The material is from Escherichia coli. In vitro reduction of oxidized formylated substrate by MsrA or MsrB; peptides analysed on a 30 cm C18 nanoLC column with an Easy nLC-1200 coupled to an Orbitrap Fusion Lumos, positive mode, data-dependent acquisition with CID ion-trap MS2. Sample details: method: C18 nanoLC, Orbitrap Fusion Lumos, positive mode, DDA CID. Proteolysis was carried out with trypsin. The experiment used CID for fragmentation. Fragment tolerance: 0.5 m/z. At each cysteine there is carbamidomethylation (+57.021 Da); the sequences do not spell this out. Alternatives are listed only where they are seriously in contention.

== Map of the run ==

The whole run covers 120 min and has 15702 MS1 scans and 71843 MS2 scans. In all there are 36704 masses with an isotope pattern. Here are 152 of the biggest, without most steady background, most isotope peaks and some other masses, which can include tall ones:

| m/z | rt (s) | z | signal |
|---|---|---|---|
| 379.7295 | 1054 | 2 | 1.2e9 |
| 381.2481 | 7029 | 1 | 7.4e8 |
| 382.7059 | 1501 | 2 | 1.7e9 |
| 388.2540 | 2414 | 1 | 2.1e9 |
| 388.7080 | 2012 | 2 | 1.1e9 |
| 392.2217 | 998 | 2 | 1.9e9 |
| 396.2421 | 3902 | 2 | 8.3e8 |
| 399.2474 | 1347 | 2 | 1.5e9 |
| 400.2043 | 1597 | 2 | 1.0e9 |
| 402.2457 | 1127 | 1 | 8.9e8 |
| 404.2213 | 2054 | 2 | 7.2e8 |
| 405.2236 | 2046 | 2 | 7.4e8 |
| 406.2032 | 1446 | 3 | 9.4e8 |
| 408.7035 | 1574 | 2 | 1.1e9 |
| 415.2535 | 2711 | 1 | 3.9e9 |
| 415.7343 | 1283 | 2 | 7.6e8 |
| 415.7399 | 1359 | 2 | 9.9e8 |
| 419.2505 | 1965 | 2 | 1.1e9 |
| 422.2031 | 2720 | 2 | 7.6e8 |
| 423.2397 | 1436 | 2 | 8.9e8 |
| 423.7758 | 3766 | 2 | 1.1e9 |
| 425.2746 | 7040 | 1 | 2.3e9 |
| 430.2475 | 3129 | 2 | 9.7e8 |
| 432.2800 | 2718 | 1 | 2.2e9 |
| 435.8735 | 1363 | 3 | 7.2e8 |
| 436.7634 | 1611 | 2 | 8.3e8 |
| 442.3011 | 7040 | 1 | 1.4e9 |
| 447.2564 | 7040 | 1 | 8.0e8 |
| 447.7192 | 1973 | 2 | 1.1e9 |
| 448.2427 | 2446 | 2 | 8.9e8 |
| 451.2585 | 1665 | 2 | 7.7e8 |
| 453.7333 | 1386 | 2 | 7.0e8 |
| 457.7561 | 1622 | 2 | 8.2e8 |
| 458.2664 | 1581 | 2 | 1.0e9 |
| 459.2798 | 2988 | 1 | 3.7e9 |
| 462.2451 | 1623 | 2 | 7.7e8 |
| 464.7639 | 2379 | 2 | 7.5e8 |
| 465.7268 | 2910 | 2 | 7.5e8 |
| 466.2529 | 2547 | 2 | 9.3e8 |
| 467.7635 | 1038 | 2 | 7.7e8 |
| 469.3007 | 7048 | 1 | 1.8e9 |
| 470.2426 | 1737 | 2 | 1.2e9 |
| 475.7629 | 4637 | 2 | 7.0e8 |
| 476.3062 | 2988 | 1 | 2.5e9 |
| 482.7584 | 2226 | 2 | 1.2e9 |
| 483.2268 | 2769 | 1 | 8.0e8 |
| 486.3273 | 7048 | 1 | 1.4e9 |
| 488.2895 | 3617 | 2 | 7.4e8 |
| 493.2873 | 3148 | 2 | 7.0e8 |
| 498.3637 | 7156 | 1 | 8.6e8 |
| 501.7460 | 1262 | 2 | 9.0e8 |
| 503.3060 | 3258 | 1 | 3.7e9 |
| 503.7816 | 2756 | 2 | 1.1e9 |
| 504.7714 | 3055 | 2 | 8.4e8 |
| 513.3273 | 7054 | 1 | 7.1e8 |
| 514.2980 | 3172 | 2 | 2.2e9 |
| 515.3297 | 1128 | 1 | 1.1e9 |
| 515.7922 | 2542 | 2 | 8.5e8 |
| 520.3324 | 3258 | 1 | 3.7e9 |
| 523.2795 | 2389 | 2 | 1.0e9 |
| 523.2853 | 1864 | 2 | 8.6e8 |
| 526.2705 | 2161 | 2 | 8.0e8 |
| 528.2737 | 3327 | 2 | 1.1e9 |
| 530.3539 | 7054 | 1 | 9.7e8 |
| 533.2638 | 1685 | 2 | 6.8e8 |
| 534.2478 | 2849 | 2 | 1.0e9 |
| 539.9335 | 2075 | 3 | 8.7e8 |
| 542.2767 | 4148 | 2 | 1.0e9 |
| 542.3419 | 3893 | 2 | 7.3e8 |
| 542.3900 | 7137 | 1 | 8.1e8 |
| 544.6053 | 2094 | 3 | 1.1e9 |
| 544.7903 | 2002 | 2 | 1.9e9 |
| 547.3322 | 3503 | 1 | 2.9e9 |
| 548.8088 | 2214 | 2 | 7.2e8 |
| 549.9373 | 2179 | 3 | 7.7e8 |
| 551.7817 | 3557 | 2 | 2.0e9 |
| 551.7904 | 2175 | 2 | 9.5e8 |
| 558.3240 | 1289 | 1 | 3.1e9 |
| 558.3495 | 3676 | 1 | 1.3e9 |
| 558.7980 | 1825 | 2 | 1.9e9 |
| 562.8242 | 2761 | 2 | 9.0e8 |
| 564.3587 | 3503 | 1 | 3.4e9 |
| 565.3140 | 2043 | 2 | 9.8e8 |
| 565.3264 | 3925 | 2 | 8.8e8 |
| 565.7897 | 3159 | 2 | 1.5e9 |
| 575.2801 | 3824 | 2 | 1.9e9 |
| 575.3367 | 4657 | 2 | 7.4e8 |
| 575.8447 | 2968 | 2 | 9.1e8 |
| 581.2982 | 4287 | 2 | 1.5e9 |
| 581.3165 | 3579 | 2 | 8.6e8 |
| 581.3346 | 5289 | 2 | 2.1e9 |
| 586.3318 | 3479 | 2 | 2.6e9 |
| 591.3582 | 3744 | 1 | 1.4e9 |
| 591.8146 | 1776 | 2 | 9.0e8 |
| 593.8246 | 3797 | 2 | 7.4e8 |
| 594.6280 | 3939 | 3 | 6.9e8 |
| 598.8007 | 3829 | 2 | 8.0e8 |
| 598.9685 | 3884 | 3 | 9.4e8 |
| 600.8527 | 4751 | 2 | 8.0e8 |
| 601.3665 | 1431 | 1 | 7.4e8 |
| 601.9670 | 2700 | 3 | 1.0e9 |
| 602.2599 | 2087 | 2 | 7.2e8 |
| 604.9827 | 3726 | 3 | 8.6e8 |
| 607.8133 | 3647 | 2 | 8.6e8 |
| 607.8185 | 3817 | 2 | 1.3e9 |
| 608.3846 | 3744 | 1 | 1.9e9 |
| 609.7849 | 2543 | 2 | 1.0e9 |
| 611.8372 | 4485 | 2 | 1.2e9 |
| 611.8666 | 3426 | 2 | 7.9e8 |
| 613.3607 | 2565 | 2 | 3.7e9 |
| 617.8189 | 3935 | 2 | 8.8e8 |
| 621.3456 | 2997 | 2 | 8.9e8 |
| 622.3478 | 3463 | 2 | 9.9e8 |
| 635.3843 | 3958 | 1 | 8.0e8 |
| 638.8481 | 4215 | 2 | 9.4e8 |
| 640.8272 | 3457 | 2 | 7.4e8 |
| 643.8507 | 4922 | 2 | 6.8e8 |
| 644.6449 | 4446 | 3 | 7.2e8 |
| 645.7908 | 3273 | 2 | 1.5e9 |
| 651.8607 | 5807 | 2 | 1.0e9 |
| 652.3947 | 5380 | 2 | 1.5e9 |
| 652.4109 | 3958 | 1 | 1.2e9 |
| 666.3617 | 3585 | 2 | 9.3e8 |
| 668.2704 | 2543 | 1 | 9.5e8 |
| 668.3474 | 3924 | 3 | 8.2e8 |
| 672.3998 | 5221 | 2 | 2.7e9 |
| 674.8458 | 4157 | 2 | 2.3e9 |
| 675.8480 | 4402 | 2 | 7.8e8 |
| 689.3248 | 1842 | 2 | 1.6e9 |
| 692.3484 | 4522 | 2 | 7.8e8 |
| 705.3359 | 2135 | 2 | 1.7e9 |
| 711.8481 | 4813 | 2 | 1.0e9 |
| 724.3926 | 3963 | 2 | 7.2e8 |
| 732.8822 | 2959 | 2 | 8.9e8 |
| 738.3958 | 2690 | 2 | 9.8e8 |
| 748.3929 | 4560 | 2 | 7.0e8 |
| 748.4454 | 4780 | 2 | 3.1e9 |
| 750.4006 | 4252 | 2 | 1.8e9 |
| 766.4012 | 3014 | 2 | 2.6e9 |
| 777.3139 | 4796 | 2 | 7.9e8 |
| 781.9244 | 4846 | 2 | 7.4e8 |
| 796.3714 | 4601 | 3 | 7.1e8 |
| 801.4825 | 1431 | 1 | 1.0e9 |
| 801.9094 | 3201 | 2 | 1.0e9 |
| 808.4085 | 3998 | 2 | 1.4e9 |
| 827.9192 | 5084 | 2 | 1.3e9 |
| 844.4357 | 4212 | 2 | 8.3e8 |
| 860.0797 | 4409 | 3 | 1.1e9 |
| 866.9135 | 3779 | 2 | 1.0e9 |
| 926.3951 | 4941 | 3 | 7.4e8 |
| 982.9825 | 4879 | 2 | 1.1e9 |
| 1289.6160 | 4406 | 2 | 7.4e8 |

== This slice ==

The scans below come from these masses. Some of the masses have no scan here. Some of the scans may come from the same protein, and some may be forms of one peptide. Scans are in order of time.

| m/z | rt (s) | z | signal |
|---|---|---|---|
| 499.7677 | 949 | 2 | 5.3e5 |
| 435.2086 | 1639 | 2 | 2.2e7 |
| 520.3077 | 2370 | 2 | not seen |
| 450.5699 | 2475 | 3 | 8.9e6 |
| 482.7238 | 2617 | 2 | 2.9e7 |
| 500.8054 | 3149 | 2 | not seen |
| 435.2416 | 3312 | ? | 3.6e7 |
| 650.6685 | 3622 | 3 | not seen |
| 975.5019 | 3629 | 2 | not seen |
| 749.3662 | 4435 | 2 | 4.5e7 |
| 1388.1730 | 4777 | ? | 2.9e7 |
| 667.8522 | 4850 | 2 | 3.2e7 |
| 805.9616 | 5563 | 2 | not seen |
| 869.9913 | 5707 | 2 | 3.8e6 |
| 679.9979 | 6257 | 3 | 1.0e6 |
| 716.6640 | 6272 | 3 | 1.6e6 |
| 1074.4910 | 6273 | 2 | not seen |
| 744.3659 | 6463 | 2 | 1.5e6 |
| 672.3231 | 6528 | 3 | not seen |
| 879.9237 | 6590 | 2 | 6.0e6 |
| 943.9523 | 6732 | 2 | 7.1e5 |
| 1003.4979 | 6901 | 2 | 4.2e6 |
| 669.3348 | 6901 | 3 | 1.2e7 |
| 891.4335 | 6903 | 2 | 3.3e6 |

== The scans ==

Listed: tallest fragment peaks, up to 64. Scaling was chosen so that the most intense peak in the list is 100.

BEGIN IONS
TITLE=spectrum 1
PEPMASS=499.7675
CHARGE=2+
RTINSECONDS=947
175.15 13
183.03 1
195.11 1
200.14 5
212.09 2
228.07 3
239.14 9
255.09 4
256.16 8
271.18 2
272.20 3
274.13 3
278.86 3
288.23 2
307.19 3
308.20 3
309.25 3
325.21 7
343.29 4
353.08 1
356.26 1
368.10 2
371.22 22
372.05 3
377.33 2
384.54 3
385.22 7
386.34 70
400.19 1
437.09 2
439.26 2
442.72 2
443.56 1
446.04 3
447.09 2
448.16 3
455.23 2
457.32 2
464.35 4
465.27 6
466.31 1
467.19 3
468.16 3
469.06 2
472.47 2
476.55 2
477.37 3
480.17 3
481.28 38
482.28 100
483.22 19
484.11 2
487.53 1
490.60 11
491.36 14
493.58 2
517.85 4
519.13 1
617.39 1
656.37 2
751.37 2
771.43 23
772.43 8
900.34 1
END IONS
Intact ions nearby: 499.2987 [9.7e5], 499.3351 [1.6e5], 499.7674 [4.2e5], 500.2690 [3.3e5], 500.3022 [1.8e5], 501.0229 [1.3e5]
Peaks accounted for:
* 175.15 = y1 +R
* 343.29 = y3 +PA
* 771.43 = y7
* 386.34 = y7++
* 442.72 = y8++ +I
* 307.19 = b3-H2O
* 308.20 = b3-NH3
* 200.14 = a2
* 490.60 = parent-H2O++
* 772.43 = y7 isotope
Candidate: NIPGHHPAR, 99%
From: Phenylalanine--tRNA ligase alpha subunit (pheS, P08312)

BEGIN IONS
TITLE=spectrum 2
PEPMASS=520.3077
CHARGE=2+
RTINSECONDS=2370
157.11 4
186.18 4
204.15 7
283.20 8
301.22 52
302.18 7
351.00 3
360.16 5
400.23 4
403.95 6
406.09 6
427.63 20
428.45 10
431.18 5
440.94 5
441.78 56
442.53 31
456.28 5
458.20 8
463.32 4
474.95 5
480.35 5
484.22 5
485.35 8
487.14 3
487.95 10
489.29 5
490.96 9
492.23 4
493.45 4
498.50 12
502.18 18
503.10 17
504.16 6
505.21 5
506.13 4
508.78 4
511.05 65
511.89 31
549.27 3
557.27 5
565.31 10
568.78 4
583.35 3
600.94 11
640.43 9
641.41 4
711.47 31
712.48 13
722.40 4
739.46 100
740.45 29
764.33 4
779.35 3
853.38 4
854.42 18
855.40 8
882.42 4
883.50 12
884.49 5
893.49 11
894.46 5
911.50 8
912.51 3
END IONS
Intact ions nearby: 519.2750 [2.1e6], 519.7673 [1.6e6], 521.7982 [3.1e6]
Peaks accounted for:
* 204.15 = y2 +GK
* 301.22 = y3 +P
* 400.23 = y4 +V
* 883.50 = y8
* 480.35 = b4
* 640.43 = b5 +C
* 739.46 = b6 +V
* 893.49 = b8 +PG
* 186.18 = y2-H2O
* 283.20 = y3-H2O
* 463.32 = b4-NH3
* 722.40 = b6-NH3
* 711.47 = a6
* 511.05 = parent-H2O++
* 641.41 = b5 isotope
* 740.45 = b6 isotope
* 884.49 = y8 isotope
* 894.46 = b8 isotope
Candidate: RPLLCVPGK, 99%
From: Protein YffB (yffB, P24178)

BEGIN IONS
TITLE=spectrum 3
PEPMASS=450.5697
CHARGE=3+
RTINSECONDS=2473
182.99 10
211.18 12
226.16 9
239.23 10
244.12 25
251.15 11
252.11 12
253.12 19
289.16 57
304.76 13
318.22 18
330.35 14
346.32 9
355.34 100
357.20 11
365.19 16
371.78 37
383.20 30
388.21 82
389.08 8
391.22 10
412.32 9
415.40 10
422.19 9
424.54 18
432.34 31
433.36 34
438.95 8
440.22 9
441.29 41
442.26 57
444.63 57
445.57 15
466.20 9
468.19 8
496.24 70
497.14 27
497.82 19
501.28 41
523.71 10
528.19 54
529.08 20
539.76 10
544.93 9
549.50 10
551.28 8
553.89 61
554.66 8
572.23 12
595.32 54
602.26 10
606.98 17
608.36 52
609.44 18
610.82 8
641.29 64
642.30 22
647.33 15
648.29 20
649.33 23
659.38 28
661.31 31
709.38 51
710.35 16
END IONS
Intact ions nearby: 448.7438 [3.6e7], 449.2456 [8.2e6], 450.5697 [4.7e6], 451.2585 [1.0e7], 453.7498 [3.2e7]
Peaks accounted for:
* 244.12 = y2 +PK
* 357.20 = y3 +I
* 551.28 = y5 +GH
* 608.36 = y6 +G
* 304.76 = y6++
* 709.38 = y7 +T
* 355.34 = y7++
* 440.22 = y9++ +GI
* 549.50 = y11++ +AF
* 606.98 = y12++ +D
* 253.12 = b2 +HD
* 528.19 = b5 +AFG
* 641.29 = b6 +I
* 371.78 = b7++ +T
* 553.89 = b11++
* 602.26 = b12++ +P
* 226.16 = y2-H2O
* 444.63 = parent-H2O+++
* 529.08 = b5 isotope
* 609.44 = y6 isotope
* 642.30 = b6 isotope
* 710.35 = y7 isotope
Candidate: HDAFGITGGHIPK, 99%
From: 3-methyl-2-oxobutanoate hydroxymethyltransferase (panB, P31057)

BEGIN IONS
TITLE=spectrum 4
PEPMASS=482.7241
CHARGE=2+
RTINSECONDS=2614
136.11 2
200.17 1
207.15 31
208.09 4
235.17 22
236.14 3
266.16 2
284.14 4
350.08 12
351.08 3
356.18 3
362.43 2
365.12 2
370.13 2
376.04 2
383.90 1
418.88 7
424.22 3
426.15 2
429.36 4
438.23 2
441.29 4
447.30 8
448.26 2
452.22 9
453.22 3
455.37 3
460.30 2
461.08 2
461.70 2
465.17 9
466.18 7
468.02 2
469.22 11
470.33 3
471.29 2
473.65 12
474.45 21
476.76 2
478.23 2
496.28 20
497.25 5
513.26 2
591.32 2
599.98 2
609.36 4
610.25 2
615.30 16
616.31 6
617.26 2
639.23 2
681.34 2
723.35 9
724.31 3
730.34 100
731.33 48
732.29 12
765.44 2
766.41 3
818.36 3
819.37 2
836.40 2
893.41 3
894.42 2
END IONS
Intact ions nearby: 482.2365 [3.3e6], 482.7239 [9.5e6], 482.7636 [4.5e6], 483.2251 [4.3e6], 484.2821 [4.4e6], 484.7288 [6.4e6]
Peaks accounted for:
* 452.22 = y4
* 615.30 = y5 +Y
* 730.34 = y6 +D
* 893.41 = y7 +Y
* 447.30 = y7++
* 235.17 = b2 +AY
* 350.08 = b3 +D
* 818.36 = b7
* 207.15 = a2
* 473.65 = parent-H2O++
* 136.11 = imm(Y)
* 351.08 = b3 isotope
* 453.22 = y4 isotope
* 616.31 = y5 isotope
* 731.33 = y6 isotope
* 819.37 = b7 isotope
* 894.42 = y7 isotope
Candidate: AYDYSFAK, 99%
From: 3-methyl-2-oxobutanoate hydroxymethyltransferase (panB, P31057)

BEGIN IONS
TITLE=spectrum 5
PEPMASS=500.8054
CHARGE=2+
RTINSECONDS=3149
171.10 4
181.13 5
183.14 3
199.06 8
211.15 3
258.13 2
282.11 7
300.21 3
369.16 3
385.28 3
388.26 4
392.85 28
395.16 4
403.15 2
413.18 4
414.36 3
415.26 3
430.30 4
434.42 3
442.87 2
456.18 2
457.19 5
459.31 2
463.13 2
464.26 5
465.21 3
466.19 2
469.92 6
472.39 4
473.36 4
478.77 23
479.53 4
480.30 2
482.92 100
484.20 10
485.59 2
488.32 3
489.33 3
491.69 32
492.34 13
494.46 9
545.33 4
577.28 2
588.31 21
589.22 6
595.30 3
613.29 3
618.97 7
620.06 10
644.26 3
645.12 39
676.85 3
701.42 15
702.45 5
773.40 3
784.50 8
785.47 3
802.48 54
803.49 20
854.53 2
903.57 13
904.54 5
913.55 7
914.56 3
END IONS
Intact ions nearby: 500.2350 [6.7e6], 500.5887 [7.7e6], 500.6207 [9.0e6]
Peaks accounted for:
* 388.26 = y3 +LQK
* 588.31 = y5 +SL
* 701.42 = y6 +I
* 802.48 = y7 +T
* 903.57 = y8 +T
* 199.06 = b2 +PT
* 300.21 = b3 +T
* 413.18 = b4 +I
* 613.29 = b6 +SL
* 854.53 = b8 +LQ
* 258.13 = y2-NH3
* 484.20 = y4-NH3
* 784.50 = y7-H2O
* 392.85 = y7-H2O++
* 181.13 = b2-H2O
* 282.11 = b3-H2O
* 395.16 = b4-H2O
* 595.30 = b6-H2O
* 171.10 = a2
* 491.69 = parent-H2O++
* 589.22 = y5 isotope
* 702.45 = y6 isotope
* 803.49 = y7 isotope
* 904.54 = y8 isotope
Candidate: PTTISLLQK, 99%
From: 3-methyl-2-oxobutanoate hydroxymethyltransferase (panB, P31057)

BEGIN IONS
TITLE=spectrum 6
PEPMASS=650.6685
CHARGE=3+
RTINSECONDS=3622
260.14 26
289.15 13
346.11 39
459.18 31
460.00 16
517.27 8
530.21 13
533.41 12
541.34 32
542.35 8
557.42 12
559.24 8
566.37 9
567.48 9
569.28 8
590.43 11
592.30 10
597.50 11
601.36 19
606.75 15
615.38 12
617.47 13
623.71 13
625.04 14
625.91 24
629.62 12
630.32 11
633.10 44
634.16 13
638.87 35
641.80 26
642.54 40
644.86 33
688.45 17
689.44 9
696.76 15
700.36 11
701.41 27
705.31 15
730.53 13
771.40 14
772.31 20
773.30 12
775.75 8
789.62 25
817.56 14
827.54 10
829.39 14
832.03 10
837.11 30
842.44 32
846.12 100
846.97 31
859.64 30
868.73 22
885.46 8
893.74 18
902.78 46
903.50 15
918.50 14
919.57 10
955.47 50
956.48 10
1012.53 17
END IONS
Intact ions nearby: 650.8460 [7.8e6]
Peaks accounted for:
* 260.14 = y2 +IK
* 541.34 = y5 +PAI
* 688.45 = y6 +M[Oxidation]
* 817.56 = y7 +E
* 918.50 = y8 +T
* 533.41 = y9++ +M[Oxidation]
* 868.73 = y17++
* 559.24 = b6
* 630.32 = b7 +A
* 701.41 = b8 +A
* 772.31 = b9 +A
* 885.46 = b10 +L
* 567.48 = b12++ +M[Oxidation]T
* 705.31 = b14++ +EM[Oxidation]
* 789.62 = b16++ +PA
* 846.12 = b17++ +I
* 902.78 = b18++ +I
* 644.86 = parent-H2O+++
* 542.35 = y5 isotope
* 689.44 = y6 isotope
* 773.30 = b9 isotope
* 919.57 = y8 isotope
Candidate: ITDAASAAALM[Oxidation]TEM[Oxidation]PAIIK, 99%
From: Protein YffB (yffB, P24178)

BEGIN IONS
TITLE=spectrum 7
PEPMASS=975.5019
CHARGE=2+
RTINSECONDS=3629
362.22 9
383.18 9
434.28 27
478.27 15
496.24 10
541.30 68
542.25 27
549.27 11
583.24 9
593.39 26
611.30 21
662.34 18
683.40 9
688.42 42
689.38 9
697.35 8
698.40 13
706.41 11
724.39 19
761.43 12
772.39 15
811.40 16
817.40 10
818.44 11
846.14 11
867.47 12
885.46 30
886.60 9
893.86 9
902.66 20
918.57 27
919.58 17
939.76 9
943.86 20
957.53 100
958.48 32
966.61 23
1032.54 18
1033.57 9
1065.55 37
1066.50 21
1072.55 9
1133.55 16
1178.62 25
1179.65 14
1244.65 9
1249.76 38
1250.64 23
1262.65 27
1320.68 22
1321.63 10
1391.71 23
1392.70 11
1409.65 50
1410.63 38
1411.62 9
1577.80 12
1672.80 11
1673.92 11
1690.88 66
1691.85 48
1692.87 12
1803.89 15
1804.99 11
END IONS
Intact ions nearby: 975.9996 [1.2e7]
Same neutral mass as scan 6, at another charge and at about the same time. The peaks in common include scan 6's b9, b10, y6, y7 and y8.
Peaks accounted for:
* 688.42 = y6
* 817.40 = y7 +E
* 918.57 = y8 +T
* 1065.55 = y9 +M[Oxidation]
* 1178.62 = y10 +L
* 1249.76 = y11 +A
* 1320.68 = y12 +A
* 1391.71 = y13 +A
* 811.40 = y16++ +AAS
* 772.39 = b9
* 885.46 = b10 +L
* 1032.54 = b11 +M[Oxidation]
* 1133.55 = b12 +T
* 1262.65 = b13 +E
* 1409.65 = b14 +M[Oxidation]
* 1577.80 = b16 +PA
* 1690.88 = b17 +I
* 1803.89 = b18 +I
* 383.18 = b4-H2O
* 683.40 = b8-H2O
* 867.47 = b10-H2O
* 1244.65 = b13-H2O
* 1672.80 = b17-H2O
* 541.30 = y5 or b6-H2O
* 966.61 = parent-H2O++
* 689.38 = y6 isotope
* 886.60 = b10 isotope
* 919.58 = y8 isotope
* 1033.57 = b11 isotope
* 1066.50 = y9 isotope
* 1179.65 = y10 isotope
* 1250.64 = y11 isotope
* 1321.63 = y12 isotope
* 1392.70 = y13 isotope
* 1410.63 = b14 isotope
* 1673.92 = b17-H2O isotope
* 1691.85 = b17 isotope
* 1804.99 = b18 isotope
Candidate: ITDAASAAALM[Oxidation]TEM[Oxidation]PAIIK, 99%
From: Protein YffB (yffB, P24178)

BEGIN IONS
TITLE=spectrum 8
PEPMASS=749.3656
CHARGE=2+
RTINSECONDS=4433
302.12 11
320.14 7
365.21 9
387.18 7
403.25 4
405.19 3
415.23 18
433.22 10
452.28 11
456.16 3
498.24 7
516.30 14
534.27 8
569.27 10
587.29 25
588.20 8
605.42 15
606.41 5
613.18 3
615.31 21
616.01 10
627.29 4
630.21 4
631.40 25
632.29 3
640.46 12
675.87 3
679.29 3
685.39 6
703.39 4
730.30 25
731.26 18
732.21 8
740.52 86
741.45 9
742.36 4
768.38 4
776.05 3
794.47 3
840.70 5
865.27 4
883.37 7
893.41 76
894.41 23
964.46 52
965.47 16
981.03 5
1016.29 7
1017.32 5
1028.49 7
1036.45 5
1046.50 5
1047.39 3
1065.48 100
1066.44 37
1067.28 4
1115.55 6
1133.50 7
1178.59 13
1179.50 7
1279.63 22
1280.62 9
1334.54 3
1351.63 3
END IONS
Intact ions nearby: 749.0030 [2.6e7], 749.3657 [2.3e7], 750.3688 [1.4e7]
Compared with scan 4, this peptide measures about 533.28 Da heavier. The peaks in common include scan 4's y4, y5, y6 and y7. Shifted by that mass: that scan's b2 to 768.38 (b7 here), b3 to 883.37 (b8 here), b7 to 1351.63 (b12 here).
Peaks accounted for:
* 365.21 = y3 +FAK
* 452.28 = y4 +S
* 615.31 = y5 +Y
* 730.30 = y6 +D
* 893.41 = y7 +Y
* 964.46 = y8 +A
* 1065.48 = y9 +T
* 1178.59 = y10 +I
* 1279.63 = y11 +T
* 640.46 = y11++
* 675.87 = y12++ +A
* 320.14 = b3 +FAT
* 433.22 = b4 +I
* 534.27 = b5 +T
* 605.42 = b6 +A
* 768.38 = b7 +Y
* 883.37 = b8 +D
* 1046.50 = b9 +Y
* 1133.50 = b10 +S
* 1280.62 = b11 +F
* 1351.63 = b12 +A
* 631.40 = y11-H2O++
* 302.12 = b3-H2O
* 415.23 = b4-H2O
* 516.30 = b5-H2O
* 587.29 = b6-H2O
* 1028.49 = b9-H2O
* 1115.55 = b10-H2O
* 405.19 = a4
* 740.52 = parent-H2O++
* 588.20 = b6-H2O isotope
* 606.41 = b6 isotope
* 894.41 = y7 isotope
* 965.47 = y8 isotope
* 1066.44 = y9 isotope
* 1179.50 = y10 isotope
Candidate: FATITAYDYSFAK, 99%
From: 3-methyl-2-oxobutanoate hydroxymethyltransferase (panB, P31057)

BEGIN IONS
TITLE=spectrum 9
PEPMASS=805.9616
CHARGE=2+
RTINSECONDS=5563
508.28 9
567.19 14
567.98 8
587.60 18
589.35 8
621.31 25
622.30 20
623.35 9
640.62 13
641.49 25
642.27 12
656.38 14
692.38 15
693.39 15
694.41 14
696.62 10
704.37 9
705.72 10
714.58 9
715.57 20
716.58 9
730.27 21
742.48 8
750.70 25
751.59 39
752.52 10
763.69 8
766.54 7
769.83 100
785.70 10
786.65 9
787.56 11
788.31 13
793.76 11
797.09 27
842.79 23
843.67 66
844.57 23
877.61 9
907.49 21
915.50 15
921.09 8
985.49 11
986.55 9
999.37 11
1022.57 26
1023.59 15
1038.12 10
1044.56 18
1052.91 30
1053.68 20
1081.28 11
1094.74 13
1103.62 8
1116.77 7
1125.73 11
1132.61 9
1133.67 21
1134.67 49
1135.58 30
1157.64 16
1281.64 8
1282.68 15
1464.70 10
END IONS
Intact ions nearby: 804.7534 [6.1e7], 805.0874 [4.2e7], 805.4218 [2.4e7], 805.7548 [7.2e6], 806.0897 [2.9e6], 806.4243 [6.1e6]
Peaks accounted for:
* 656.38 = y6
* 915.50 = y8 +CV
* 1044.56 = y9 +E
* 1157.64 = y10 +L
* 696.62 = b6
* 1464.70 = b13
* 1133.67 = b10-H2O
* 1134.67 = b10-NH3
* 797.09 = parent-H2O++
* 1135.58 = b10-NH3 isotope
Candidate: QLLVLECVPVELAK, 55%
From: 3-methyl-2-oxobutanoate hydroxymethyltransferase (panB, P31057), if the peptide is right

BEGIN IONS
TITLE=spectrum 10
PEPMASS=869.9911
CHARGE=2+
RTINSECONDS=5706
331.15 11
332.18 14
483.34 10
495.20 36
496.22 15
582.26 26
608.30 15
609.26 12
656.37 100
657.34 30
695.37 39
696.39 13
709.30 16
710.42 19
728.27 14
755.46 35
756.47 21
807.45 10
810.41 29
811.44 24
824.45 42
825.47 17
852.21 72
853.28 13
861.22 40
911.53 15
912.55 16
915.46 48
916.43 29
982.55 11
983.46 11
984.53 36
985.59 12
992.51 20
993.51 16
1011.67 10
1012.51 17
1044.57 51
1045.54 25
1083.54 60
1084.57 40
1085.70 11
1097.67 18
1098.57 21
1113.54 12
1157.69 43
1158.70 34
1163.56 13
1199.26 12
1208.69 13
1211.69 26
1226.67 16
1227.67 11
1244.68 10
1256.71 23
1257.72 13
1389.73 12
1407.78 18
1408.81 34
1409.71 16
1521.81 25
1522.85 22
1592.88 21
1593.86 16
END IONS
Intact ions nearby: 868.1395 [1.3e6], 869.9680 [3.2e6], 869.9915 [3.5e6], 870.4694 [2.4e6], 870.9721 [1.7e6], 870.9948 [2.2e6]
Peaks accounted for:
* 331.15 = y3 +LAK
* 656.37 = y6 +PVE
* 755.46 = y7 +V
* 915.46 = y8 +C
* 1044.57 = y9 +E
* 1157.69 = y10 +L
* 1256.71 = y11 +V
* 483.34 = b5
* 582.26 = b6 +V
* 695.37 = b7 +L
* 824.45 = b8 +E
* 984.53 = b9 +C
* 1083.54 = b10 +V
* 1408.81 = b13 +PVE
* 1521.81 = b14 +L
* 1592.88 = b15 +A
* 807.45 = b8-NH3
* 1163.56 = b11-NH3
* 861.22 = parent-H2O++
* 657.34 = y6 isotope
* 696.39 = b7 isotope
* 756.47 = y7 isotope
* 825.47 = b8 isotope
* 916.43 = y8 isotope
* 985.59 = b9 isotope
* 1045.54 = y9 isotope
* 1084.57 = b10 isotope
* 1158.70 = y10 isotope
* 1257.72 = y11 isotope
* 1409.71 = b13 isotope
* 1522.85 = b14 isotope
Candidate: GAQLLVLECVPVELAK, 99%
From: 3-methyl-2-oxobutanoate hydroxymethyltransferase (panB, P31057)

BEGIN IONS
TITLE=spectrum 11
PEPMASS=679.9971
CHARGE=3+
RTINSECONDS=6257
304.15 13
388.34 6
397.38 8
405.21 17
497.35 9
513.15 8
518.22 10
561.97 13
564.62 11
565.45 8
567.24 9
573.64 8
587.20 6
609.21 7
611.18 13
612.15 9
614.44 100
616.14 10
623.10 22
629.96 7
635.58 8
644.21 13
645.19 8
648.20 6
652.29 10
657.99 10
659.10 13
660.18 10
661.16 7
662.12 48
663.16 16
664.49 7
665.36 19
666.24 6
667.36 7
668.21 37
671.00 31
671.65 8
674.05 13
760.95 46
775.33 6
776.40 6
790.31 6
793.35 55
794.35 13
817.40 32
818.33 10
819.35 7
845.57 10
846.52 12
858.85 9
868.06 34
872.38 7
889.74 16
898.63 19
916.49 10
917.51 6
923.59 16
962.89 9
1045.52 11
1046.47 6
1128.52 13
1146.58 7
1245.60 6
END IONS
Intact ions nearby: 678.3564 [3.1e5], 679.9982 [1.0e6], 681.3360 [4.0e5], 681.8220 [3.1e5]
Peaks accounted for:
* 304.15 = y2 +ER
* 405.21 = y3 +T
* 518.22 = y4 +L
* 665.36 = y5 +M[Oxidation]
* 793.35 = y6 +Q
* 397.38 = y6++
* 497.35 = y8++ +TV
* 561.97 = y9++ +E
* 611.18 = y10++ +V
* 668.21 = y11++ +L
* 898.63 = y15++
* 962.89 = y16++ +E
* 916.49 = b8
* 1045.52 = b9 +E
* 1146.58 = b10 +T
* 573.64 = b10++
* 1245.60 = b11 +V
* 760.95 = b13++ +QM[Oxidation]
* 868.06 = b15++ +LT
* 775.33 = y6-H2O
* 1128.52 = b10-H2O
* 614.44 = b11-H2O++
* 923.59 = b16-H2O++
* 817.40 = b7 or b14++
* 674.05 = parent-H2O+++
* 666.24 = y5 isotope
* 794.35 = y6 isotope
* 917.51 = b8 isotope
* 1046.47 = b9 isotope
Candidate: IEGGEW[Dioxidation]LVETVQM[Oxidation]LTER, 75%
From: 3-methyl-2-oxobutanoate hydroxymethyltransferase (panB, P31057), if the peptide is right

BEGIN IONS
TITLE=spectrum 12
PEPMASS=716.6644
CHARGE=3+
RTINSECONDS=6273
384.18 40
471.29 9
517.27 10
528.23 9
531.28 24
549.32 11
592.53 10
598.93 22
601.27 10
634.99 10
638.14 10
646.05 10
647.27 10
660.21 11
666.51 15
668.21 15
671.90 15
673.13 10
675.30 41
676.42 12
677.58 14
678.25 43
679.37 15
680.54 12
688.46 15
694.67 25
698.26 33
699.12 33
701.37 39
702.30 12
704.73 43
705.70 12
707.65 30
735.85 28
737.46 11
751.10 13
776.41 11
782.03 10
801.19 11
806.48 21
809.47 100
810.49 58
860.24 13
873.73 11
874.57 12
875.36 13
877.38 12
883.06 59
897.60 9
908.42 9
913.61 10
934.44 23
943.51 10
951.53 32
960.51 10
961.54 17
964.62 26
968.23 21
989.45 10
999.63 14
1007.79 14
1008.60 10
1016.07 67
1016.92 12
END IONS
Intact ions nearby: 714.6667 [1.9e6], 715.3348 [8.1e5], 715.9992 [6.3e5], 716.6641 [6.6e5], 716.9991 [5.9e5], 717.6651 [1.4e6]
Peaks accounted for:
* 384.18 = y3 +HEV
* 531.28 = y4 +F
* 678.25 = y5 +F
* 806.48 = y6 +Q
* 934.44 = y7 +Q
* 737.46 = y12++
* 471.29 = b4
* 528.23 = b5 +G
* 675.30 = b6 +F
* 877.38 = b8 +SD
* 671.90 = b12++
* 735.85 = b13++ +Q
* 809.47 = b14++ +F
* 883.06 = b15++ +F
* 951.53 = b16++ +H
* 1016.07 = b17++ +E
* 676.42 = b6 isotope
* 679.37 = y5 isotope
Candidate: PM[Oxidation]LLGFSDSSYQQFFHEV, 99%
From: Protein YffB (yffB, P24178)

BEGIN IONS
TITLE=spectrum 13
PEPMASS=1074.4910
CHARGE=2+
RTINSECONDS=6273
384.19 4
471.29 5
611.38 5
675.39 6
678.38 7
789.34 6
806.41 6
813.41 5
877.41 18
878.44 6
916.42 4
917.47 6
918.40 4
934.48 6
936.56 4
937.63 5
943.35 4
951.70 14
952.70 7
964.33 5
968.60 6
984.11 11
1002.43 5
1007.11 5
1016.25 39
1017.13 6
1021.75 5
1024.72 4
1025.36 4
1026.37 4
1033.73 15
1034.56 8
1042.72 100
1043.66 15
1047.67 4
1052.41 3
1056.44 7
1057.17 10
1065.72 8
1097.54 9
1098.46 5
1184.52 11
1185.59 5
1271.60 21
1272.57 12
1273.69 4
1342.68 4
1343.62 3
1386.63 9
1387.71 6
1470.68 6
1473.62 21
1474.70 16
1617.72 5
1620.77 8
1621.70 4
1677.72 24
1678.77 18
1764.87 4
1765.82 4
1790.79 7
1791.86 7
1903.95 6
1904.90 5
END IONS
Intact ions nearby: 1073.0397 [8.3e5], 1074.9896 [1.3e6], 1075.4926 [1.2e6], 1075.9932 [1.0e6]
Same neutral mass as scan 12, at another charge and at about the same time. The peaks in common include scan 12's b6, b8, b16++, b17++, y3, y5, y6 and y7.
Peaks accounted for:
* 384.19 = y3 +HEV
* 678.38 = y5 +FF
* 806.41 = y6 +Q
* 934.48 = y7 +Q
* 1097.54 = y8 +Y
* 1184.52 = y9 +S
* 1271.60 = y10 +S
* 1386.63 = y11 +D
* 1473.62 = y12 +S
* 1620.77 = y13 +F
* 1677.72 = y14 +G
* 1790.79 = y15 +L
* 1903.95 = y16 +L
* 471.29 = b4
* 675.39 = b6 +GF
* 877.41 = b8 +SD
* 964.33 = b9 +S
* 1342.68 = b12 +SYQ
* 1470.68 = b13 +Q
* 1617.72 = b14 +F
* 1764.87 = b15 +F
* 951.70 = b16++ +H
* 1016.25 = b17++ +E
* 789.34 = y6-NH3
* 916.42 = y7-H2O
* 917.47 = y7-NH3
* 936.56 = a9
* 1065.72 = parent-H2O++
* 878.44 = b8 isotope
* 918.40 = y7-NH3 isotope
* 1098.46 = y8 isotope
* 1185.59 = y9 isotope
* 1272.57 = y10 isotope
* 1343.62 = b12 isotope
* 1387.71 = y11 isotope
* 1474.70 = y12 isotope
* 1621.70 = y13 isotope
* 1678.77 = y14 isotope
* 1765.82 = b15 isotope
* 1791.86 = y15 isotope
* 1904.90 = y16 isotope
Candidate: PM[Oxidation]LLGFSDSSYQQFFHEV, 99%
From: Protein YffB (yffB, P24178)

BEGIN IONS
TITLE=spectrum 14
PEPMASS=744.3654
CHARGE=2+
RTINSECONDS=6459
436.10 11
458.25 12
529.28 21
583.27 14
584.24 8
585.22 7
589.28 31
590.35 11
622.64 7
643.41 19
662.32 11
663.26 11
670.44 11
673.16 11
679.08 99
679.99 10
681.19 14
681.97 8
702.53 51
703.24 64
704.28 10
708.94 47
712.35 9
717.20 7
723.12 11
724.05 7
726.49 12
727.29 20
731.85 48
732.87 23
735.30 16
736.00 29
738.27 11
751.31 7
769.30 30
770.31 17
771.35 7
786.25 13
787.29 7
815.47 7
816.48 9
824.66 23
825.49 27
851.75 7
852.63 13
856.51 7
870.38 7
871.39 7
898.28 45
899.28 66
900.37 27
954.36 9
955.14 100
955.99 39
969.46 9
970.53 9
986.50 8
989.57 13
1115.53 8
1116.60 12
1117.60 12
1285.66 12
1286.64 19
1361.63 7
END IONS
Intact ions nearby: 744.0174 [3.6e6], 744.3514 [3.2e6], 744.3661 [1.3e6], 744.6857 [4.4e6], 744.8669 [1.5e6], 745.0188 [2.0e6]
Peaks accounted for:
* 589.28 = y6
* 702.53 = y7 +L
* 815.47 = y8 +L
* 1115.53 = y11 +GDQ
* 673.16 = b7
* 786.25 = b8 +L
* 899.28 = b9 +L
* 986.50 = b10 +S
* 1285.66 = b13 +DAL
* 769.30 = b8-NH3
* 969.46 = b10-NH3
* 735.30 = parent-H2O++
* 590.35 = y6 isotope
* 770.31 = b8-NH3 isotope
* 787.29 = b8 isotope
* 900.37 = b9 isotope
Candidate: GDEAGDQLLSDALAL, 80%
From: 3-methyl-2-oxobutanoate hydroxymethyltransferase (panB, P31057), if the peptide is right

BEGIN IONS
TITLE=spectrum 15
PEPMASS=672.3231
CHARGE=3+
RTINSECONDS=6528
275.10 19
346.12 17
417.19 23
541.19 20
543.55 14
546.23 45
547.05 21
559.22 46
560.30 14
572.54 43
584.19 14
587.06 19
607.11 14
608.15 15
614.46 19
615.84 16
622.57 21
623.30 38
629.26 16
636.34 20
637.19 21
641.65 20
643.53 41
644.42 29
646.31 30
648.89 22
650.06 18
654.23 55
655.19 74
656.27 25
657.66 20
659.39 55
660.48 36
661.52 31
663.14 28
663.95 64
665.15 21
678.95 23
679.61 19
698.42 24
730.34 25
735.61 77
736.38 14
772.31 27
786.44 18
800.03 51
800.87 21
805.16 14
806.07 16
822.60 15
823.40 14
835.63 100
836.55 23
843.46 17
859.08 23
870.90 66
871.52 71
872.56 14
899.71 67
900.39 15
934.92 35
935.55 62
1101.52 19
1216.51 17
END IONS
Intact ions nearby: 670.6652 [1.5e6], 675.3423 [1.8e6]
Peaks accounted for:
* 275.10 = y3 +GAQ
* 346.12 = y4 +A
* 417.19 = y5 +A
* 546.23 = y6 +E
* 659.39 = y7 +L
* 730.34 = y8 +A
* 843.46 = y9 +L
* 786.44 = b8
* 1101.52 = b11 +LSD
* 587.06 = b12++ +A
* 643.53 = b13++ +L
* 678.95 = b14++ +A
* 735.61 = b15++ +L
* 800.03 = b16++ +E
* 835.63 = b17++ +A
* 870.90 = b18++ +A
* 899.71 = b19++ +G
* 934.92 = b20++ +A
* 655.19 = b7-H2O
* 547.05 = y6 isotope
Candidate: GDEAGDQLLSDALALEAAGAQ, 99%
From: 3-methyl-2-oxobutanoate hydroxymethyltransferase (panB, P31057)

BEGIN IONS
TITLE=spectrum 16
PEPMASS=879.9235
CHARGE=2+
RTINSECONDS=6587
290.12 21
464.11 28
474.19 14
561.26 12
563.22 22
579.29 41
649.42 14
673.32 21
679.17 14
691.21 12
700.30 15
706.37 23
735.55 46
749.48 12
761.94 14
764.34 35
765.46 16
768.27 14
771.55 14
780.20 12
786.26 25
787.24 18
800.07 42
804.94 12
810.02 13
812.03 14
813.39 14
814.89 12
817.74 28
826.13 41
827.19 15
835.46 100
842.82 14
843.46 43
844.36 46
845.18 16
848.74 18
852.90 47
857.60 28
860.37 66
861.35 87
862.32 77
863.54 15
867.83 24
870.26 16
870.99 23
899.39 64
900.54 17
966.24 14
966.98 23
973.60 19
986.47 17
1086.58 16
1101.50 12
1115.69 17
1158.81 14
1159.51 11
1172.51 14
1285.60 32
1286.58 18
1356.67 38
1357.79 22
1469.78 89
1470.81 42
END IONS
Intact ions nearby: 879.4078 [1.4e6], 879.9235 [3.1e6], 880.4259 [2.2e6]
Against scan 15, the neutral mass is about 256.12 Da lighter. Shared peaks include that scan's b8 and b11. Moved by the same mass: scan 15's y6 to 290.12 (y3 here), y8 to 474.19 (y5 here).
Peaks accounted for:
* 290.12 = y3 +EAA
* 474.19 = y5 +AL
* 860.37 = y9
* 973.60 = y10 +L
* 1086.58 = y11 +L
* 673.32 = b7
* 786.26 = b8 +L
* 899.39 = b9 +L
* 986.47 = b10 +S
* 1101.50 = b11 +D
* 1172.51 = b12 +A
* 1285.60 = b13 +L
* 1356.67 = b14 +A
* 1469.78 = b15 +L
* 768.27 = b8-H2O
* 870.99 = parent-H2O++
* 900.54 = b9 isotope
* 1286.58 = b13 isotope
* 1357.79 = b14 isotope
* 1470.81 = b15 isotope
Candidate: GDEAGDQLLSDALALEAA, 99%
From: 3-methyl-2-oxobutanoate hydroxymethyltransferase (panB, P31057)

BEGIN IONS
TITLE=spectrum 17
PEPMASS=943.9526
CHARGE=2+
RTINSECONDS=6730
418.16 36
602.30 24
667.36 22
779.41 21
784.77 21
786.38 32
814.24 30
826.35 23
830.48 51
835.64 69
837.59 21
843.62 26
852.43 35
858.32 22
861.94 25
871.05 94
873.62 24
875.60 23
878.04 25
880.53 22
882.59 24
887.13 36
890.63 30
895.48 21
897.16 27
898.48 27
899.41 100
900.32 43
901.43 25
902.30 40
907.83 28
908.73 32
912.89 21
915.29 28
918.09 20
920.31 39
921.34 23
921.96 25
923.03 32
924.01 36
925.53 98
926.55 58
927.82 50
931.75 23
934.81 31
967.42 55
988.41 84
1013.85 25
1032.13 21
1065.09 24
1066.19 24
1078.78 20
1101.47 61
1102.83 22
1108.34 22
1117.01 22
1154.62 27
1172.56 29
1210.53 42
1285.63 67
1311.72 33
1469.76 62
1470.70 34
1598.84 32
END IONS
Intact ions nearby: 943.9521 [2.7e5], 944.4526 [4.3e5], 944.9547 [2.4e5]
Compared with scan 16, this peptide measures about 128.06 Da heavier. Shared peaks include scan 16's b9, b12, b13 and b15. Shifted by that mass: scan 16's y3 to 418.16 (y5 here), y5 to 602.30 (y7 here), y9 to 988.41 (y11 here).
Peaks accounted for:
* 418.16 = y5
* 602.30 = y7 +AL
* 901.43 = y10 +DAL
* 988.41 = y11 +S
* 899.41 = b9
* 1172.56 = b12 +SDA
* 1285.63 = b13 +L
* 1469.76 = b15 +AL
* 1598.84 = b16 +E
* 786.38 = y9 or b8
* 1101.47 = b11 or y12
* 934.81 = parent-H2O++
* 900.32 = b9 isotope
* 1470.70 = b15 isotope
Candidate: GDEAGDQLLSDALALEAAGA, 90%
From: 3-methyl-2-oxobutanoate hydroxymethyltransferase (panB, P31057)

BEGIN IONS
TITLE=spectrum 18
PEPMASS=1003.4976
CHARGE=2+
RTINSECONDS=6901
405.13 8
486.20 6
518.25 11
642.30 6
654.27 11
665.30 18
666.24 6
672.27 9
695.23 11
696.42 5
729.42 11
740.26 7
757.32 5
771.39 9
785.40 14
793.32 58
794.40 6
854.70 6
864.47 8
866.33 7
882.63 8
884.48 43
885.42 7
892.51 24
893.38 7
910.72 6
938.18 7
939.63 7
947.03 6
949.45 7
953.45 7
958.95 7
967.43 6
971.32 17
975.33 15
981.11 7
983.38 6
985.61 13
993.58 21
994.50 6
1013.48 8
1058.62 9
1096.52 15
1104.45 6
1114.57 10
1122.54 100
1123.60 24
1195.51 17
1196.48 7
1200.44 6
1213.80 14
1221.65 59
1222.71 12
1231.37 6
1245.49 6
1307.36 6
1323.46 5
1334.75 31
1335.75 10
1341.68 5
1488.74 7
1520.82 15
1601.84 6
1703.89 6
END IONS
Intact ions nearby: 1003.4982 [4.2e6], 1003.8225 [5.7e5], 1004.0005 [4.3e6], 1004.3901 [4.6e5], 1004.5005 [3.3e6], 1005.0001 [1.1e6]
Peaks accounted for:
* 405.13 = y3 +TER
* 518.25 = y4 +L
* 665.30 = y5 +M[Oxidation]
* 793.32 = y6 +Q
* 892.51 = y7 +V
* 993.58 = y8 +T
* 1122.54 = y9 +E
* 1221.65 = y10 +V
* 1334.75 = y11 +L
* 1520.82 = y12 +W
* 882.63 = y15++ +GGE
* 947.03 = y16++ +E
* 486.20 = b5
* 672.27 = b6 +W
* 785.40 = b7 +L
* 884.48 = b8 +V
* 1013.48 = b9 +E
* 1114.57 = b10 +T
* 1213.80 = b11 +V
* 1341.68 = b12 +Q
* 1488.74 = b13 +M[Oxidation]
* 1601.84 = b14 +L
* 654.27 = b6-H2O
* 866.33 = b8-H2O
* 1096.52 = b10-H2O
* 757.32 = a7
* 985.61 = a9
* 666.24 = y5 isotope
* 794.40 = y6 isotope
* 885.42 = b8 isotope
* 893.38 = y7 isotope
* 1123.60 = y9 isotope
* 1222.71 = y10 isotope
* 1335.75 = y11 isotope
Candidate: IEGGEWLVETVQM[Oxidation]LTER, 99%
From: 3-methyl-2-oxobutanoate hydroxymethyltransferase (panB, P31057)

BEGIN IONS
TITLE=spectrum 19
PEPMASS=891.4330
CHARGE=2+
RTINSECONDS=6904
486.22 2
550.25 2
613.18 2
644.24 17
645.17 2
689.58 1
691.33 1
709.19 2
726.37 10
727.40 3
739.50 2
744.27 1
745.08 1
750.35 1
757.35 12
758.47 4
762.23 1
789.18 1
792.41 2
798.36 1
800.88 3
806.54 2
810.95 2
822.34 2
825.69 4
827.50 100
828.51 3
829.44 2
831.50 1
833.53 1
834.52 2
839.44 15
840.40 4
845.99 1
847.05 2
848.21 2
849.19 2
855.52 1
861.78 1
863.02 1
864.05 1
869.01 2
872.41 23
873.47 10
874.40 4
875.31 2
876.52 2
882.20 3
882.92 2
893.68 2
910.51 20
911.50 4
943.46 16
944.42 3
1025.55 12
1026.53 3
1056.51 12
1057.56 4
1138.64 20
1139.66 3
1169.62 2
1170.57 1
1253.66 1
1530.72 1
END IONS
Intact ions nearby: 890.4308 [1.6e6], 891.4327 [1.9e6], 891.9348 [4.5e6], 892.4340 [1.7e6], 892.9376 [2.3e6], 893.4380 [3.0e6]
Peaks accounted for:
* 644.24 = y5
* 757.35 = y6 +L
* 872.41 = y7 +D
* 943.46 = y8 +A
* 1056.51 = y9 +L
* 1169.62 = y10 +L
* 726.37 = b7
* 839.44 = b8 +L
* 910.51 = b9 +A
* 1025.55 = b10 +D
* 1138.64 = b11 +L
* 822.34 = b8-NH3
* 645.17 = y5 isotope
* 727.40 = b7 isotope
* 758.47 = y6 isotope
* 840.40 = b8 isotope
* 873.47 = y7 isotope
* 911.50 = b9 isotope
* 944.42 = y8 isotope
* 1026.53 = b10 isotope
* 1057.56 = y9 isotope
* 1139.66 = b11 isotope
* 1170.57 = y10 isotope
Candidate: GAPNCLLLADLPFM[Oxidation]AY, 90%
From: 3-methyl-2-oxobutanoate hydroxymethyltransferase (panB, P31057)

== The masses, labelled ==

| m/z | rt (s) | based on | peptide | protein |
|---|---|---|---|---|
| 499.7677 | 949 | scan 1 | NIPGHHPAR | pheS |
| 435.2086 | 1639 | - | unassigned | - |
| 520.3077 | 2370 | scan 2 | RPLLCVPGK | yffB |
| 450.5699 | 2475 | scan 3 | HDAFGITGGHIPK | panB |
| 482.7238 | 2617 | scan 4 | AYDYSFAK | panB |
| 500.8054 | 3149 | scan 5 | PTTISLLQK | panB |
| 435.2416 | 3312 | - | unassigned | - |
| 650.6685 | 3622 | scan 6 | ITDAASAAALM[Oxidation]TEM[Oxidation]PAIIK | yffB |
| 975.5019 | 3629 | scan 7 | ITDAASAAALM[Oxidation]TEM[Oxidation]PAIIK | yffB |
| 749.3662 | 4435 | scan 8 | FATITAYDYSFAK | panB |
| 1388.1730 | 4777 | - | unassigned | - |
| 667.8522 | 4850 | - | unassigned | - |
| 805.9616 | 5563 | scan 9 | QLLVLECVPVELAK (uncertain) | panB, if the peptide is right |
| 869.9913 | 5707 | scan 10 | GAQLLVLECVPVELAK | panB |
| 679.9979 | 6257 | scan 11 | IEGGEW[Dioxidation]LVETVQM[Oxidation]LTER (uncertain) | panB, if the peptide is right |
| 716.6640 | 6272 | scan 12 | PM[Oxidation]LLGFSDSSYQQFFHEV | yffB |
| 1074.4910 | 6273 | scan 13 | PM[Oxidation]LLGFSDSSYQQFFHEV | yffB |
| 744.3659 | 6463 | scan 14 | GDEAGDQLLSDALAL (uncertain) | panB, if the peptide is right |
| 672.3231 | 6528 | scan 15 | GDEAGDQLLSDALALEAAGAQ | panB |
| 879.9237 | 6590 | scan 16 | GDEAGDQLLSDALALEAA | panB |
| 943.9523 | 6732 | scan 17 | GDEAGDQLLSDALALEAAGA | panB |
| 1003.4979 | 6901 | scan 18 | IEGGEWLVETVQM[Oxidation]LTER | panB |
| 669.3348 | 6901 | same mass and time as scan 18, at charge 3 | IEGGEWLVETVQM[Oxidation]LTER | panB |
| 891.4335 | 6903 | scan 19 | GAPNCLLLADLPFM[Oxidation]AY | panB |

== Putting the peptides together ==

- Scans 2, 6, 7, 12 and 13: 3 peptides of Protein YffB (yffB, P24178). These scans cover residues 73-118 of its 118 residues.
- Scans 3, 4, 5, 8, 10, 15, 16, 17, 18 and 19: 10 peptides of 3-methyl-2-oxobutanoate hydroxymethyltransferase (panB, P31057). These scans cover residues 3-11, 19-31, 75-90, 113-129, 156-189 and 216-228 of its 264 residues. Scans 9, 11 and 14 may belong here too.